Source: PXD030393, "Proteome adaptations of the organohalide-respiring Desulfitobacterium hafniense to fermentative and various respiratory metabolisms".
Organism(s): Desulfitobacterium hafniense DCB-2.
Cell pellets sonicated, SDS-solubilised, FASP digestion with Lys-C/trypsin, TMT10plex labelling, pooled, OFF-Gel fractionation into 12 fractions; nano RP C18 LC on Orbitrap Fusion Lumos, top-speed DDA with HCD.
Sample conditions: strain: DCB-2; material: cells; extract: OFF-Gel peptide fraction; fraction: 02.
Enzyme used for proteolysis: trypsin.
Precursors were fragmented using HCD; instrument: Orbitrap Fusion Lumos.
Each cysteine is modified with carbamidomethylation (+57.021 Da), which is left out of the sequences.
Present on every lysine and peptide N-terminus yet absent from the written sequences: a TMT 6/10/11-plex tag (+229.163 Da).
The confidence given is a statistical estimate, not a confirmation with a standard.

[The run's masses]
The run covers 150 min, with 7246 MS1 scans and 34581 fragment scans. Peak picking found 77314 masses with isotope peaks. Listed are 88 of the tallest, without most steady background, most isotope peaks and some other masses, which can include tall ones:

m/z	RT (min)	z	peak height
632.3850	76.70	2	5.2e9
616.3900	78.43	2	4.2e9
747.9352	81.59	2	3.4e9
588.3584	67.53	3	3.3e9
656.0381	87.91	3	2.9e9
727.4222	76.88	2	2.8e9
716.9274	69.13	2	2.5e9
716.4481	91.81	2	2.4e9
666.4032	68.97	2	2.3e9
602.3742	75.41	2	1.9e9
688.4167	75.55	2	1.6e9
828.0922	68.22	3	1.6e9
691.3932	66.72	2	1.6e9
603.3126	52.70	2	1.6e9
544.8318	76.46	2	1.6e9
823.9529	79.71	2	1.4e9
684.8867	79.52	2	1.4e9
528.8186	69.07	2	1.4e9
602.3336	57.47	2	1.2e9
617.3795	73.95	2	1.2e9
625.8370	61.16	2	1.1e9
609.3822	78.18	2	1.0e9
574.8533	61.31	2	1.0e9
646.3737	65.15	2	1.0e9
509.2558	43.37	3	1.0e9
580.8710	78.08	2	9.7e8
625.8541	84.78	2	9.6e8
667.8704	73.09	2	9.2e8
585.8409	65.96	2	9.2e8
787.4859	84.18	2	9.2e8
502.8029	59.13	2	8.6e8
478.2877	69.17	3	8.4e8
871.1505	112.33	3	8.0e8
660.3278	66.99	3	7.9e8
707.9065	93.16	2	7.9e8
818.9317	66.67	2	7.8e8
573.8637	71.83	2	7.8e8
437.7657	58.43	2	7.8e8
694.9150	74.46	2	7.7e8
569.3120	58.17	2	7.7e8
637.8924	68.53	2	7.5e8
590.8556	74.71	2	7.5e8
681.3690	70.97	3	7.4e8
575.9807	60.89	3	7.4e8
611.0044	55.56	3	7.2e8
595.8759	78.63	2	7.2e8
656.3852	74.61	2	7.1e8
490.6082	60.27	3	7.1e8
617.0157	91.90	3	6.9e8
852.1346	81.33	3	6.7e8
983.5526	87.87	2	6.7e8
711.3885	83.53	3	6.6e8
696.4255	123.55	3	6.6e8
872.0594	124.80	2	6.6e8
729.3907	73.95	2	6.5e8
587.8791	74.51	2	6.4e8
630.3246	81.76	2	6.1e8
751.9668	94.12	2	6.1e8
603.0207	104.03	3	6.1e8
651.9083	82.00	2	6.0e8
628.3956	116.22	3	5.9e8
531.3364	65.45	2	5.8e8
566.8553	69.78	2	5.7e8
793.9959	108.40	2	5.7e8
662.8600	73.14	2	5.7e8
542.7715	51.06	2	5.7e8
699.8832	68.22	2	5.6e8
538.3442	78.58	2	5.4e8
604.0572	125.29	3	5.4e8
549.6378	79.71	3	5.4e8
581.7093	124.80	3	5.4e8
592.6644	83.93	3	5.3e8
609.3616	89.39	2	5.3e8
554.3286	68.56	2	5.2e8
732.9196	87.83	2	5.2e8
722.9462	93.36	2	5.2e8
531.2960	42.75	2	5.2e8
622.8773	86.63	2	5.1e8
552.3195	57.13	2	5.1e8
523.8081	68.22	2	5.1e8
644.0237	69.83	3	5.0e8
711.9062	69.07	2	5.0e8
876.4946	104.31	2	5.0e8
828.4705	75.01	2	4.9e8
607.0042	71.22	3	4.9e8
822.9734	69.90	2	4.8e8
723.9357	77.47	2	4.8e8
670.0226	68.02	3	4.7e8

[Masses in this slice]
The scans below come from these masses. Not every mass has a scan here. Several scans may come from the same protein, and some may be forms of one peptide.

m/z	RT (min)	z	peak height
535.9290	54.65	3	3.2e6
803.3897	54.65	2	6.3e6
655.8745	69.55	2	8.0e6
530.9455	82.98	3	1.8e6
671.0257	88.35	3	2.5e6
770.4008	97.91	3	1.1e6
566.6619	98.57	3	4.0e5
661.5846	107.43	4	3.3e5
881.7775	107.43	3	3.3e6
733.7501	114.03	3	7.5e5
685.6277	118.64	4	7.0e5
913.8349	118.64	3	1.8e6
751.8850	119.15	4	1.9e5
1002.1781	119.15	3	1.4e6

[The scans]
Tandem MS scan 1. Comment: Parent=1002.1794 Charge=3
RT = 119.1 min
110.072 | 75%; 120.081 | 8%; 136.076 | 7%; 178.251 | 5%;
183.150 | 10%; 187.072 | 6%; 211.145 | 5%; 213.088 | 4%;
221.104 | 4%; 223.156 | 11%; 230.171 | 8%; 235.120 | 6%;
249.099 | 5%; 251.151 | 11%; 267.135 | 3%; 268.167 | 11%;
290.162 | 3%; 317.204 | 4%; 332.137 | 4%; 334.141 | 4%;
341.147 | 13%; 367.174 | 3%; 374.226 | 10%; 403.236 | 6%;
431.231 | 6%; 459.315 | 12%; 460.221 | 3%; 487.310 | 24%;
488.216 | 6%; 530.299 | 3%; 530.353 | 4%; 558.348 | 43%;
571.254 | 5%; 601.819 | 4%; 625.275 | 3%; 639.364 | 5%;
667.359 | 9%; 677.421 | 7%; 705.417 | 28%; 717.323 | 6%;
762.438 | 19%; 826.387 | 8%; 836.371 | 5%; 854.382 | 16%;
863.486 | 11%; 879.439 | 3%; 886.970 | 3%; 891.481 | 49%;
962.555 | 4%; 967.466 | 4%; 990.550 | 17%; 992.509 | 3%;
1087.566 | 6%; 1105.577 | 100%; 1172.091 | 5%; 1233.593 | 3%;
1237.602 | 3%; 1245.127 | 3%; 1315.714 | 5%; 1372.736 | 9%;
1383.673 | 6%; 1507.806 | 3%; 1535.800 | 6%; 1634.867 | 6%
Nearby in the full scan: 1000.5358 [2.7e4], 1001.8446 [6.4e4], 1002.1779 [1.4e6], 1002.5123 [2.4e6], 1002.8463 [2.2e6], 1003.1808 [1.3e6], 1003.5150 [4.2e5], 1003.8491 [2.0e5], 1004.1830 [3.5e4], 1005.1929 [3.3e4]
Leading candidate: SGIAFGEVDPLGYVHPDQFTQHITF
How sure: 0.99
Source protein: Mycofactocin maturase MftC (Dhaf_3352, B8G2M0)
Identified fragments:
  267.14 y2
  1233.59 y10
  317.20 b1
  374.23 b2
  487.31 b3
  558.35 b4
  705.42 b5
  762.44 b6
  891.48 b7
  990.55 b8
  1105.58 b9
  1315.71 b11
  1372.74 b12
  1535.80 b13
  1634.87 b14
  992.51 b17++
  1087.57 b9-H2O
  1172.09 b20-NH3++
  459.32 a3
  530.35 a4
  677.42 a5
  863.49 a7
  962.56 a8
  1507.81 a13
  183.15 int PL-CO
  187.07 int GE
  211.15 int PL
  213.09 int DP
  223.16 int HI-CO
  235.12 int HP
  251.15 int HI
  268.17 int PLG
  334.14 int FGE
  341.15 int PDQ
  367.17 int TQH
  431.23 int PLGY
  488.22 int PDQF
  530.30 int PLGYV
  667.36 int PLGYVH
  717.32 int PDQFTQ
  110.07 imm(H)
  120.08 imm(F)
  136.08 imm(Y)
  230.17 cleaved tag

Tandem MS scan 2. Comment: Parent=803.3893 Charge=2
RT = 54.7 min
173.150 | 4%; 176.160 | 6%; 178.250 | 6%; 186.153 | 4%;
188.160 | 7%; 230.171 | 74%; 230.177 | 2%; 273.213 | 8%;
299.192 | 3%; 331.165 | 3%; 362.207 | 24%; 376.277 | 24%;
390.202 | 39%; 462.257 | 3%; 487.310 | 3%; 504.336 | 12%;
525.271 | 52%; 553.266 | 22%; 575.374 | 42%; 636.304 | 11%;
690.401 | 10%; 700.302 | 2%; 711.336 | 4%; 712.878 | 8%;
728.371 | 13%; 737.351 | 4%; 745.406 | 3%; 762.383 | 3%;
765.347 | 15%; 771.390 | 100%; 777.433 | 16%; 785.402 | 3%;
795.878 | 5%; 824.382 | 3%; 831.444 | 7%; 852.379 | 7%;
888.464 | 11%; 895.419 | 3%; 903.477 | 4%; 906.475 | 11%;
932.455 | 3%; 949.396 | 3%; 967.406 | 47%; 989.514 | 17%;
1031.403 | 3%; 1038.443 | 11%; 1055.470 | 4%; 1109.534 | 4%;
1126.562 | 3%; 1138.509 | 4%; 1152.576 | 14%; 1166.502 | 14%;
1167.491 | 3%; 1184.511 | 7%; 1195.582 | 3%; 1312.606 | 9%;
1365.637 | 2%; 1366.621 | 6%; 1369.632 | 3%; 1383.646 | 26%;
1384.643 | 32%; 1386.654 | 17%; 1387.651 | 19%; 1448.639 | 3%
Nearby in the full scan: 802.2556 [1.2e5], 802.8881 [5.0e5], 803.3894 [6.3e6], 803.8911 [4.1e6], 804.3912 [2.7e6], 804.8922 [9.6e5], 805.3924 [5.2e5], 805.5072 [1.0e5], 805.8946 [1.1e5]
Leading candidate: CYM[Oxidation]ESDAQK
How sure: 0.99
Source protein: Mycofactocin maturase MftC (Dhaf_3352, B8G2M0)
Identified fragments:
  376.28 y1
  504.34 y2
  575.37 y3
  690.40 y4
  777.43 y5
  906.48 y6
  390.20 b1
  553.27 b2
  700.30 b3
  1031.40 b6
  487.31 y2-NH3
  888.46 y6-H2O
  989.51 y7-CH4SO
  1152.58 y8-CH4SO
  636.30 b3-CH4SO
  765.35 b4-CH4SO
  852.38 b5-CH4SO
  967.41 b6-CH4SO
  1038.44 b7-CH4SO
  1166.50 b8-CH4SO
  362.21 a1
  525.27 a2
  771.39 parent-CH4SO++
  230.17 cleaved tag

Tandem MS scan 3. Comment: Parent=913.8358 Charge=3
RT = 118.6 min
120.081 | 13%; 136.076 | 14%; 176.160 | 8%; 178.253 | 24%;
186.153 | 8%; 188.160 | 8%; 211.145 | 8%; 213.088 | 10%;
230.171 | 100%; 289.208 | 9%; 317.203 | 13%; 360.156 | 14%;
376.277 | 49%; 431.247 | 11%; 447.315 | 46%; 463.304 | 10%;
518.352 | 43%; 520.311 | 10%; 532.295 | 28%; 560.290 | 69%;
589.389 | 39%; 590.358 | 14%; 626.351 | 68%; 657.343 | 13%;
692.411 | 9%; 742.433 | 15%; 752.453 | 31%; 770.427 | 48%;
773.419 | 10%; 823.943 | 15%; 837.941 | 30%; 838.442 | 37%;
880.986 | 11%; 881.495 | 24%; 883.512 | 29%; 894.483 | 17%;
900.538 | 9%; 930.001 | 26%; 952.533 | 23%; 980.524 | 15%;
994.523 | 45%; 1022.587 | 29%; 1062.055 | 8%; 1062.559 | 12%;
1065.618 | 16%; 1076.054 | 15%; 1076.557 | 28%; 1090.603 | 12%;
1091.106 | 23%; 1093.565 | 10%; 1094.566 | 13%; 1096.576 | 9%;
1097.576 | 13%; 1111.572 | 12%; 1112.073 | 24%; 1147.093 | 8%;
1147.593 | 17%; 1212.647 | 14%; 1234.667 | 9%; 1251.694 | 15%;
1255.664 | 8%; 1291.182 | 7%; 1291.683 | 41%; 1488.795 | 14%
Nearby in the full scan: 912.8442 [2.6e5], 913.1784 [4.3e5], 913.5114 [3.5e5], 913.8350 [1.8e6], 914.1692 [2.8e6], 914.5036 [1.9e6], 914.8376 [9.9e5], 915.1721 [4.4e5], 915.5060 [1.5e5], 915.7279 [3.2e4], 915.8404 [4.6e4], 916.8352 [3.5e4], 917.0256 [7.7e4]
Leading candidate: SGGEPLIRPDFFELAEYAAAK
How sure: 0.99
Source protein: Mycofactocin maturase MftC (Dhaf_3352, B8G2M0)
Identified fragments:
  376.28 y1
  447.32 y2
  518.35 y3
  589.39 y4
  752.45 y5
  881.50 y6
  952.53 y7
  1065.62 y8
  1488.80 y11
  1090.60 y17++
  317.20 b1
  431.25 b3
  560.29 b4
  657.34 b5
  770.43 b6
  883.51 b7
  520.31 b8++
  1251.69 b10
  626.35 b10++
  773.42 b12++
  837.94 b13++
  894.48 b14++
  930.00 b15++
  994.52 b16++
  1076.05 b17++
  1111.57 b18++
  1147.09 b19++
  1022.59 b8-NH3
  1234.67 b10-NH3
  289.21 a1
  532.30 a4
  742.43 a6
  211.15 int PL
  213.09 int PD
  360.16 int PDF
  692.41 int PLIRPD
  120.08 imm(F)
  136.08 imm(Y)
  230.17 cleaved tag
  838.44 b13++ isotope
  1076.56 b17++ isotope
  1091.11 y17++ isotope
  1112.07 b18++ isotope
  1147.59 b19++ isotope

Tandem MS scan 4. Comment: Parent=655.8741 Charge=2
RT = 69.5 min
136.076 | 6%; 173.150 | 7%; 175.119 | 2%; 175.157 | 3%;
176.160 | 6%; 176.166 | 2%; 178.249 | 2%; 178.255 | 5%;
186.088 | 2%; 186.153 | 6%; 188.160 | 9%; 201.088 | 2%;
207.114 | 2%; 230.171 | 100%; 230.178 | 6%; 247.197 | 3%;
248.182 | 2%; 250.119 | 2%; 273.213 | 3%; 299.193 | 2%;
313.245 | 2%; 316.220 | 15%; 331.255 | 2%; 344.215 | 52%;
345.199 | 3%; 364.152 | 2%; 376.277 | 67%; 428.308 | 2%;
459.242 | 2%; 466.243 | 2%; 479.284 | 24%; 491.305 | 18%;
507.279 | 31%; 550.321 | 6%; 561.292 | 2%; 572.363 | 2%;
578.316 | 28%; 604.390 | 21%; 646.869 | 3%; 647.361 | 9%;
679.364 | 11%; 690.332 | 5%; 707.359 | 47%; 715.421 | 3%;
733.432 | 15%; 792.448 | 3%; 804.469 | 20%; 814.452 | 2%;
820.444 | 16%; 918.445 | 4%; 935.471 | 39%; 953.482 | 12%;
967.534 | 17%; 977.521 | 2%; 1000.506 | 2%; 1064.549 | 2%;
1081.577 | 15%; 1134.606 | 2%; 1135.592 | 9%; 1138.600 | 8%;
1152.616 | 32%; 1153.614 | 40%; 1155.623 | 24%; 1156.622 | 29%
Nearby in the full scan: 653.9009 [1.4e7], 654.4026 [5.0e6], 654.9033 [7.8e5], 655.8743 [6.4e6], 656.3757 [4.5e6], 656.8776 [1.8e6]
Leading candidate: NYAELDK
How sure: 0.99
Source protein: Mycofactocin maturase MftC (Dhaf_3352, B8G2M0)
Identified fragments:
  376.28 y1
  491.31 y2
  604.39 y3
  733.43 y4
  804.47 y5
  967.53 y6
  344.22 b1
  507.28 b2
  578.32 b3
  707.36 b4
  820.44 b5
  935.47 b6
  715.42 y4-H2O
  561.29 b3-NH3
  690.33 b4-NH3
  918.45 b6-NH3
  316.22 a1
  479.28 a2
  550.32 a3
  679.36 a4
  792.45 a5
  646.87 parent-H2O++
  647.36 parent-NH3++
  201.09 int AE
  364.15 int YAE
  136.08 imm(Y)
  230.17 cleaved tag

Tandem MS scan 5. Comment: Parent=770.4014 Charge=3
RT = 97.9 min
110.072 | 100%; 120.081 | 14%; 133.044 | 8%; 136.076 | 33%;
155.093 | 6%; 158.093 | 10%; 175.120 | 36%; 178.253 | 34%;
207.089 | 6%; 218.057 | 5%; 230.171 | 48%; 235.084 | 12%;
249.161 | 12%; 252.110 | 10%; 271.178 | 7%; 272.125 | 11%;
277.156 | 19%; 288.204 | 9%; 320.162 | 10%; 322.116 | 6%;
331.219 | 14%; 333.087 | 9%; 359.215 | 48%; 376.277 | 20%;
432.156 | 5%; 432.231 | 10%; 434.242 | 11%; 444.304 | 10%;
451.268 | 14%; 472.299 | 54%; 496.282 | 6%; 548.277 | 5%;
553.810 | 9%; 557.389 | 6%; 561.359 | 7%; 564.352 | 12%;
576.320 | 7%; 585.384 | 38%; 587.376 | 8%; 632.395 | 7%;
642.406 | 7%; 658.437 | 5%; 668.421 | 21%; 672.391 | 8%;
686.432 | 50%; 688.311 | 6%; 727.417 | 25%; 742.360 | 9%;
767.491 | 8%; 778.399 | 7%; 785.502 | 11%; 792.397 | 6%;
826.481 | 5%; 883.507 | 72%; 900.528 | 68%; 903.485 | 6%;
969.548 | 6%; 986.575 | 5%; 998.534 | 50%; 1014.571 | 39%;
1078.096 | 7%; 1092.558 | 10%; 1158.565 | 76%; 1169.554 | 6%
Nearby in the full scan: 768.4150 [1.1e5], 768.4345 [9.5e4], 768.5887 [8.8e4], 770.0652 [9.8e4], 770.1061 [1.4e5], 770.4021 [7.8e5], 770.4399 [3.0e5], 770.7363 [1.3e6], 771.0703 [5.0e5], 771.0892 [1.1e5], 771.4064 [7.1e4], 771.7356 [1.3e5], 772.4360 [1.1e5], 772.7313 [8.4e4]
Leading candidate: EILTVDNHCDGVYLYLR
How sure: 0.99
Source protein: Mycofactocin maturase MftC (Dhaf_3352, B8G2M0)
Identified fragments:
  175.12 y1
  288.20 y2
  451.27 y3
  564.35 y4
  727.42 y5
  826.48 y6
  883.51 y7
  998.53 y8
  1158.57 y9
  359.22 b1
  472.30 b2
  585.38 b3
  686.43 b4
  785.50 b5
  900.53 b6
  1014.57 b7
  576.32 b8++
  742.36 b11++
  158.09 y1-NH3
  271.18 y2-NH3
  434.24 y3-NH3
  668.42 b4-H2O
  767.49 b5-H2O
  331.22 a1
  444.30 a2
  557.39 a3
  658.44 a4
  986.58 a7
  249.16 int YL-CO
  252.11 int NH
  272.13 int DGV
  277.16 int YL
  320.16 int GVY
  333.09 int CDG
  432.16 int CDGV
  110.07 imm(H)
  133.04 imm(C(cam))
  136.08 imm(Y)
  230.17 cleaved tag

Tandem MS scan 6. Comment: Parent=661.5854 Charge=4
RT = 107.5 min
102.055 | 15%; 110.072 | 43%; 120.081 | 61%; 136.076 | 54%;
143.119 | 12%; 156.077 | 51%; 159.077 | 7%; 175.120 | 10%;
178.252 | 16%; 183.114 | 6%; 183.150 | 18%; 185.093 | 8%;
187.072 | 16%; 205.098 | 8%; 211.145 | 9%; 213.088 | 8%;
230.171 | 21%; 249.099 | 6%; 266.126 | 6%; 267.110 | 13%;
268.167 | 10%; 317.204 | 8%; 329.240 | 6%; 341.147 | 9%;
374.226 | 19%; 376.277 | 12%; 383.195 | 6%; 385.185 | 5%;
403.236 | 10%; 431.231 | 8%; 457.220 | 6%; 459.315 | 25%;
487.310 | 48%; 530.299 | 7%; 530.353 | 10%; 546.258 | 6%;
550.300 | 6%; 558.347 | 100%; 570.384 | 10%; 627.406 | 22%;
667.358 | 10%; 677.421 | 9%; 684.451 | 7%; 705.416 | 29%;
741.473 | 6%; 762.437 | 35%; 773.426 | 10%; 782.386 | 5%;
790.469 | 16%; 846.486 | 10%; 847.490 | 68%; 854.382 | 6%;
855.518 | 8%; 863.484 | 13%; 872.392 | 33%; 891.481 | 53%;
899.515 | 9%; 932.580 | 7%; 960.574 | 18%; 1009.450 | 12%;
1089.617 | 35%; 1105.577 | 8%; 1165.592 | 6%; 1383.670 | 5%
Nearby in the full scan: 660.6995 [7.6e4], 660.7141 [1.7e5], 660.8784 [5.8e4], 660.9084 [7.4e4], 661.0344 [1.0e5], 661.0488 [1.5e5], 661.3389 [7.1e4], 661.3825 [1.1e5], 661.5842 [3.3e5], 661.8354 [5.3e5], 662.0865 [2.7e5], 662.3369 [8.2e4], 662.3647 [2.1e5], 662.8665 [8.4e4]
Compared with scan 1, this peptide measures about 361.20 Da lighter. Recurring here: scan 1's b1, b2, b3, b4, b5, b6, b7 and b9. Shifted by that mass: that scan's y10 to 872.39 (y7 here).
Leading candidate: SGIAFGEVDPLGYVHPDQFTQH
How sure: 0.99
Source protein: Mycofactocin maturase MftC (Dhaf_3352, B8G2M0)
Identified fragments:
  156.08 y1
  385.19 y3
  872.39 y7
  1009.45 y8
  317.20 b1
  374.23 b2
  487.31 b3
  558.35 b4
  705.42 b5
  762.44 b6
  891.48 b7
  1105.58 b9
  266.13 y2-H2O
  267.11 y2-NH3
  854.38 y7-H2O
  459.32 a3
  530.35 a4
  677.42 a5
  863.48 a7
  159.08 int GE-CO
  183.15 int PL-CO
  185.09 int DP-CO
  187.07 int GE
  205.10 int FG
  211.15 int PL
  213.09 int DP
  268.17 int PLG
  341.15 int PDQ
  383.20 int DPLG
  431.23 int PLGY
  457.22 int GYVH
  530.30 int PLGYV
  667.36 int PLGYVH
  102.06 imm(E)
  110.07 imm(H)
  120.08 imm(F)
  136.08 imm(Y)
  230.17 cleaved tag

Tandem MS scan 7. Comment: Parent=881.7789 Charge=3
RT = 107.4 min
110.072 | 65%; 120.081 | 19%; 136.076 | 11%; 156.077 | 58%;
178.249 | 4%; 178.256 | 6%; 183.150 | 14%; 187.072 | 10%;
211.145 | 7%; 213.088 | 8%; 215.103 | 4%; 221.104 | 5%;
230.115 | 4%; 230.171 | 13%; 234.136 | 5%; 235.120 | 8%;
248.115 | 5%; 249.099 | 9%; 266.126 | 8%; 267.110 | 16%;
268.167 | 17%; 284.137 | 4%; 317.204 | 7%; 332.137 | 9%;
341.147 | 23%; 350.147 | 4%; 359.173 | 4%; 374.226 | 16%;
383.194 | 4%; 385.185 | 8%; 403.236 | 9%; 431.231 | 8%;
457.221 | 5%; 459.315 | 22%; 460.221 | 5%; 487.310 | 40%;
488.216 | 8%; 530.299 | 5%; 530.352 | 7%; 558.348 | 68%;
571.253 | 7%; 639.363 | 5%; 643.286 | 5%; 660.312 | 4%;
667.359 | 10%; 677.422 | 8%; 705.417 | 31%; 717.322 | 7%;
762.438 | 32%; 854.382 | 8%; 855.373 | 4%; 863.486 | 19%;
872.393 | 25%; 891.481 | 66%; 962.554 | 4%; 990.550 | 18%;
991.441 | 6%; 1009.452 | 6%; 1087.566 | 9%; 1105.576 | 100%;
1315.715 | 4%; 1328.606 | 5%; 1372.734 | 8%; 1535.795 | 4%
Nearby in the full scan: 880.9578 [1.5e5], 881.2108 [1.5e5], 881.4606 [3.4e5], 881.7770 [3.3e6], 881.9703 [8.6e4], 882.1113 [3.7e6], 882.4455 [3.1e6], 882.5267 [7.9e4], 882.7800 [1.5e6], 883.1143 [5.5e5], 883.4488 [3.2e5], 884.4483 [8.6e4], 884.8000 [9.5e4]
The same neutral mass as scan 6, in a different charge state and at about the same time. Recurring here: that scan's b5, b6, b7, b9, y1, y3, y7 and y8.
Leading candidate: SGIAFGEVDPLGYVHPDQFTQH
How sure: 0.99
Source protein: Mycofactocin maturase MftC (Dhaf_3352, B8G2M0)
Identified fragments:
  156.08 y1
  284.14 y2
  385.19 y3
  660.31 y5
  872.39 y7
  1009.45 y8
  1328.61 y11
  317.20 b1
  374.23 b2
  487.31 b3
  558.35 b4
  705.42 b5
  762.44 b6
  891.48 b7
  990.55 b8
  1105.58 b9
  1315.72 b11
  1372.73 b12
  1535.80 b13
  266.13 y2-H2O
  267.11 y2-NH3
  643.29 y5-NH3
  854.38 y7-H2O
  855.37 y7-NH3
  991.44 y8-H2O
  1087.57 b9-H2O
  459.32 a3
  530.35 a4
  677.42 a5
  863.49 a7
  962.55 a8
  183.15 int PL-CO
  187.07 int GE
  211.15 int PL
  213.09 int DP
  215.10 int VD
  230.12 int TQ
  235.12 int HP
  268.17 int PLG
  341.15 int PDQ
  350.15 int HPD
  383.19 int DPLG
  431.23 int PLGY
  457.22 int GYVH
  488.22 int PDQF
  530.30 int PLGYV
  667.36 int PLGYVH
  717.32 int PDQFTQ
  110.07 imm(H)
  120.08 imm(F)
  136.08 imm(Y)
  230.17 cleaved tag

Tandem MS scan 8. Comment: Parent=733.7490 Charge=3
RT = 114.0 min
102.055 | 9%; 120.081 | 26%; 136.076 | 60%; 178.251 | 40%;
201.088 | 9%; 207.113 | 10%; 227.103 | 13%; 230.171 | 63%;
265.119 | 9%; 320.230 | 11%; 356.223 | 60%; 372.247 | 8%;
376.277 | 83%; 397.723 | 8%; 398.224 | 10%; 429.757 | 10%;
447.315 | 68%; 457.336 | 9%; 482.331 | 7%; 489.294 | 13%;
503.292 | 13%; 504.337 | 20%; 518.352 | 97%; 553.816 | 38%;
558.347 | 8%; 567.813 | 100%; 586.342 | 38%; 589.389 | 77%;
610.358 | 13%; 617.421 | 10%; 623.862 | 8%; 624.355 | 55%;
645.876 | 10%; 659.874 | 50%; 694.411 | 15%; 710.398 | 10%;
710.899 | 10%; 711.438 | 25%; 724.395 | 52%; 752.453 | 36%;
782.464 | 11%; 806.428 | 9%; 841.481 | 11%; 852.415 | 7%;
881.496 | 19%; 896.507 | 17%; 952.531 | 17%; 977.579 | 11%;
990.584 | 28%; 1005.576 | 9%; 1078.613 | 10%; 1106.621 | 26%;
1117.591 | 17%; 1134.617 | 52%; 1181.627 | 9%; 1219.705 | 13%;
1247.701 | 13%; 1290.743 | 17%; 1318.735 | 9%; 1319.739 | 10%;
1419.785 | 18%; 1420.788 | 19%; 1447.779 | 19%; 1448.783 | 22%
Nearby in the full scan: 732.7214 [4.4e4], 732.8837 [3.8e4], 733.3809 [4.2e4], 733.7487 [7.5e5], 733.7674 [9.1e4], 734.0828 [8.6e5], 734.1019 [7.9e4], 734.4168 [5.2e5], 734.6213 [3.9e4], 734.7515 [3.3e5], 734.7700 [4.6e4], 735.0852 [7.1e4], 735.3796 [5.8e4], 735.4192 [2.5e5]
Relative to scan 3, the neutral mass is about 540.26 Da lighter. Recurring here: that scan's y1, y2, y3, y4, y5, y6 and y7. Shifted by that mass, divided by the ion's charge: scan 3's b10 to 711.44 (b4 here), b10++ to 356.22 (b4++ here), b12++ to 503.29 (b6++ here), b13++ to 567.81 (b7++ here), b14++ to 624.36 (b8++ here).
Leading candidate: IRPDFFELAEYAAAK
How sure: 0.99
Source protein: Mycofactocin maturase MftC (Dhaf_3352, B8G2M0)
Identified fragments:
  376.28 y1
  447.32 y2
  518.35 y3
  589.39 y4
  752.45 y5
  881.50 y6
  952.53 y7
  711.44 b4
  356.22 b4++
  429.76 b5++
  1005.58 b6
  503.29 b6++
  1134.62 b7
  567.81 b7++
  1247.70 b8
  624.36 b8++
  1318.74 b9
  659.87 b9++
  1447.78 b10
  724.40 b10++
  482.33 b2-NH3
  694.41 b4-NH3
  841.48 b5-NH3
  1117.59 b7-NH3
  977.58 a6
  1106.62 a7
  1219.71 a8
  1290.74 a9
  1419.79 a10
  201.09 int AE
  102.06 imm(E)
  120.08 imm(F)
  136.08 imm(Y)
  230.17 cleaved tag
  1319.74 b9 isotope
  1420.79 a10 isotope
  1448.78 b10 isotope

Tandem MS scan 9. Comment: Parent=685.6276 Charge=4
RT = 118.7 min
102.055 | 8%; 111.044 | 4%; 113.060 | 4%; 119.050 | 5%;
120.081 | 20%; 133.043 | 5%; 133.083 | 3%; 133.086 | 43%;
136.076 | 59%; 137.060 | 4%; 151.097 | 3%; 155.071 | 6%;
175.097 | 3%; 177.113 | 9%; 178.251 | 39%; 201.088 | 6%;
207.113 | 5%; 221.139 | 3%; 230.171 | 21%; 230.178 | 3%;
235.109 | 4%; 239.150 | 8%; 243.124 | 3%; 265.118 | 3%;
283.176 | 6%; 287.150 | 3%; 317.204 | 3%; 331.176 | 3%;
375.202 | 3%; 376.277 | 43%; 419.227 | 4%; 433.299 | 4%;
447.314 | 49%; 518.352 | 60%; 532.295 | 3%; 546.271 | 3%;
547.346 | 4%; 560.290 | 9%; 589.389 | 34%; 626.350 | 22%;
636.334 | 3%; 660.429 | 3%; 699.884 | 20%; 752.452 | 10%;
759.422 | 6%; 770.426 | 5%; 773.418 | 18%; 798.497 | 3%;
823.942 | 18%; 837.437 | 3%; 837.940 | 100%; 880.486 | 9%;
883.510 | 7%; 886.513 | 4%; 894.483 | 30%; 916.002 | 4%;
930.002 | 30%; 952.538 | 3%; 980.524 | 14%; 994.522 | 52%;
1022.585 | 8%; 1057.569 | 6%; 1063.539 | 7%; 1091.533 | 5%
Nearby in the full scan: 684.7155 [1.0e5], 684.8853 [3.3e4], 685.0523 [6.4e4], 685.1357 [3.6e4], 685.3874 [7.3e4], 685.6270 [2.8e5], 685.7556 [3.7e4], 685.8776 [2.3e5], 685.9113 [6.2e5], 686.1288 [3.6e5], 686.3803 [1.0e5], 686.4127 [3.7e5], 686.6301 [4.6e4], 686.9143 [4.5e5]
Same neutral mass as scan 3, in a different charge state and at about the same time. Recurring here: scan 3's b15++, b16++, y1, y2, y3, y4, y5 and y7.
Leading candidate: SGGEPLIRPDFFELAEYAAAK
How sure: 0.99
Source protein: Mycofactocin maturase MftC (Dhaf_3352, B8G2M0)
Identified fragments:
  376.28 y1
  447.31 y2
  518.35 y3
  589.39 y4
  752.45 y5
  952.54 y7
  317.20 b1
  560.29 b4
  770.43 b6
  883.51 b7
  626.35 b10++
  699.88 b11++
  773.42 b12++
  837.94 b13++
  894.48 b14++
  930.00 b15++
  994.52 b16++
  1022.59 b8-NH3
  532.30 a4
  201.09 int AE
  207.11 int YA-CO
  235.11 int YA
  102.06 imm(E)
  120.08 imm(F)
  136.08 imm(Y)
  230.17 cleaved tag

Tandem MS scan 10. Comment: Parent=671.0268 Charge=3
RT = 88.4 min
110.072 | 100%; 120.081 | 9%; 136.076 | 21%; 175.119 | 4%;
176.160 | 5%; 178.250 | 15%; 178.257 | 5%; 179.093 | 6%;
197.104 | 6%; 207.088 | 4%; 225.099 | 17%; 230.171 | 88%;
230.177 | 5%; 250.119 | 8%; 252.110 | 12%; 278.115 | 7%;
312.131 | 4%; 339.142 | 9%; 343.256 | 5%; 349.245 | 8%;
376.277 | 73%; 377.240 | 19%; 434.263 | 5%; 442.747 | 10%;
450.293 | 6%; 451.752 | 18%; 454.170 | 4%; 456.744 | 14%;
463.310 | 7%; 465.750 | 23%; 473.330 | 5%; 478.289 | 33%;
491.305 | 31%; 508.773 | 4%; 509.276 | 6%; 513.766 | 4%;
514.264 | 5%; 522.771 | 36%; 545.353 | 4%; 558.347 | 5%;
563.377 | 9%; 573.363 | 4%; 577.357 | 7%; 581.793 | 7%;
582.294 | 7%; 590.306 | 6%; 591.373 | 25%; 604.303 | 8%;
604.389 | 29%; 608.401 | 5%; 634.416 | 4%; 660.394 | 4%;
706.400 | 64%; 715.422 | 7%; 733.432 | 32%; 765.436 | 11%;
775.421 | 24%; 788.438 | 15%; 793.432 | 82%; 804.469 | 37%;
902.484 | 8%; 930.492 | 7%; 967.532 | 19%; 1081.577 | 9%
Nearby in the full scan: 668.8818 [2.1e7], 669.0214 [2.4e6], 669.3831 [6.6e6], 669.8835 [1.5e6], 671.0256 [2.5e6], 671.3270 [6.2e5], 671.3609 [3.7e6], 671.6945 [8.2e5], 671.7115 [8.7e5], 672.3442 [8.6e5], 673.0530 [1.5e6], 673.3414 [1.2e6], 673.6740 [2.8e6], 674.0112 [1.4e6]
Compared with scan 4, this peptide measures about 700.32 Da heavier. Shared peaks include scan 4's y1, y2, y3, y4, y5 and y6.
Leading candidate: FTIN[Deamidated]SHNYAELDK
How sure: 0.99
Source protein: Mycofactocin maturase MftC (Dhaf_3352, B8G2M0)
Identified fragments:
  376.28 y1
  491.31 y2
  604.39 y3
  733.43 y4
  804.47 y5
  967.53 y6
  1081.58 y7
  377.24 b1
  478.29 b2
  591.37 b3
  706.40 b4
  793.43 b5
  930.49 b6
  465.75 b6++
  522.77 b7++
  604.30 b8++
  715.42 y4-H2O
  573.36 b3-H2O
  775.42 b5-H2O
  456.74 b6-H2O++
  513.77 b7-H2O++
  349.25 a1
  450.29 a2
  563.38 a3
  765.44 a5
  197.10 int SH-CO
  207.09 int SH-H2O
  225.10 int SH
  250.12 int NY-CO
  252.11 int HN
  278.12 int NY
  339.14 int SHN
  454.17 int N[Deamidated]SHN
  110.07 imm(H)
  120.08 imm(F)
  136.08 imm(Y)
  230.17 cleaved tag
  514.26 b7-H2O++ isotope

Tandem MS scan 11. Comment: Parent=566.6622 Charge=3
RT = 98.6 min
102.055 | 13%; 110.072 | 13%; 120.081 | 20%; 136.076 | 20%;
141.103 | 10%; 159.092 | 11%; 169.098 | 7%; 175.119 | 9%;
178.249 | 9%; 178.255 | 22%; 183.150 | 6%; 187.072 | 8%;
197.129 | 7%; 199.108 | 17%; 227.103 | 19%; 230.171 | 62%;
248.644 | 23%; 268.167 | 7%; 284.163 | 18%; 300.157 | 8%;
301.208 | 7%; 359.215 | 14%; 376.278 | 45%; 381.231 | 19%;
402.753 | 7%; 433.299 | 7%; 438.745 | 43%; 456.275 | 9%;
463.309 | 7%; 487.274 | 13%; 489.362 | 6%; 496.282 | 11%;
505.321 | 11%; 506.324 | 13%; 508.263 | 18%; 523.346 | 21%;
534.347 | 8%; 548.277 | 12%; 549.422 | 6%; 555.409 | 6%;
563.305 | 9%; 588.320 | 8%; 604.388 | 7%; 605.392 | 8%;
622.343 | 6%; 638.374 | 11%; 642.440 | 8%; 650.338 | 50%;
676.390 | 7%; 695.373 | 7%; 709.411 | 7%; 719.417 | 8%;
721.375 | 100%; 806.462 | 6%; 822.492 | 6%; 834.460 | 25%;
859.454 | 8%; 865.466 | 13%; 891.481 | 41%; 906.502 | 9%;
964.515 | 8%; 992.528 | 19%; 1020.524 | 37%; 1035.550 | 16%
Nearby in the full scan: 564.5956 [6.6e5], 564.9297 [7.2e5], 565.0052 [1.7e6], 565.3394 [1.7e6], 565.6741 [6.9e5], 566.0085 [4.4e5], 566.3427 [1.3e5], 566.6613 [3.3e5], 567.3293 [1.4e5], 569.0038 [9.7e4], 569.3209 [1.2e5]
Leading candidate: RFIDDLADFK
How sure: 0.95
Source protein: Mycofactocin maturase MftC (Dhaf_3352, B8G2M0)
Identified fragments:
  376.28 y1
  523.35 y2
  638.37 y3
  709.41 y4
  822.49 y5
  381.23 b4++
  438.75 b5++
  588.32 b8++
  506.32 y2-NH3
  859.45 b5-NH3
  300.16 int DLA
  120.08 imm(F)
  230.17 cleaved tag

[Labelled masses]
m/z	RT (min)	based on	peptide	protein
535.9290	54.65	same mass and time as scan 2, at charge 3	CYM[Oxidation]ESDAQK	Mycofactocin maturase MftC (B8G2M0)
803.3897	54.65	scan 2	CYM[Oxidation]ESDAQK	Mycofactocin maturase MftC (B8G2M0)
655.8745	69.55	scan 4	NYAELDK	Mycofactocin maturase MftC (B8G2M0)
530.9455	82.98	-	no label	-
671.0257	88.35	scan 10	FTIN[Deamidated]SHNYAELDK	Mycofactocin maturase MftC (B8G2M0)
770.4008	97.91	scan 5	EILTVDNHCDGVYLYLR	Mycofactocin maturase MftC (B8G2M0)
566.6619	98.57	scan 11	RFIDDLADFK	Mycofactocin maturase MftC (B8G2M0)
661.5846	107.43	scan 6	SGIAFGEVDPLGYVHPDQFTQH	Mycofactocin maturase MftC (B8G2M0)
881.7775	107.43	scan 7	SGIAFGEVDPLGYVHPDQFTQH	Mycofactocin maturase MftC (B8G2M0)
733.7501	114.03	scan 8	IRPDFFELAEYAAAK	Mycofactocin maturase MftC (B8G2M0)
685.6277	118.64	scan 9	SGGEPLIRPDFFELAEYAAAK	Mycofactocin maturase MftC (B8G2M0)
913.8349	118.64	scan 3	SGGEPLIRPDFFELAEYAAAK	Mycofactocin maturase MftC (B8G2M0)
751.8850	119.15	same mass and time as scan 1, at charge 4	SGIAFGEVDPLGYVHPDQFTQHITF	Mycofactocin maturase MftC (B8G2M0)
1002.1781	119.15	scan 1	SGIAFGEVDPLGYVHPDQFTQHITF	Mycofactocin maturase MftC (B8G2M0)

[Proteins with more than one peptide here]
- Scans 1, 2, 3, 4, 5, 6, 7, 8, 9, 10 and 11: 9 peptides of Mycofactocin maturase MftC (Dhaf_3352, B8G2M0). These scans cover residues 54-62, 74-83, 90-110, 181-193, 252-268 and 292-316 of its 391 residues.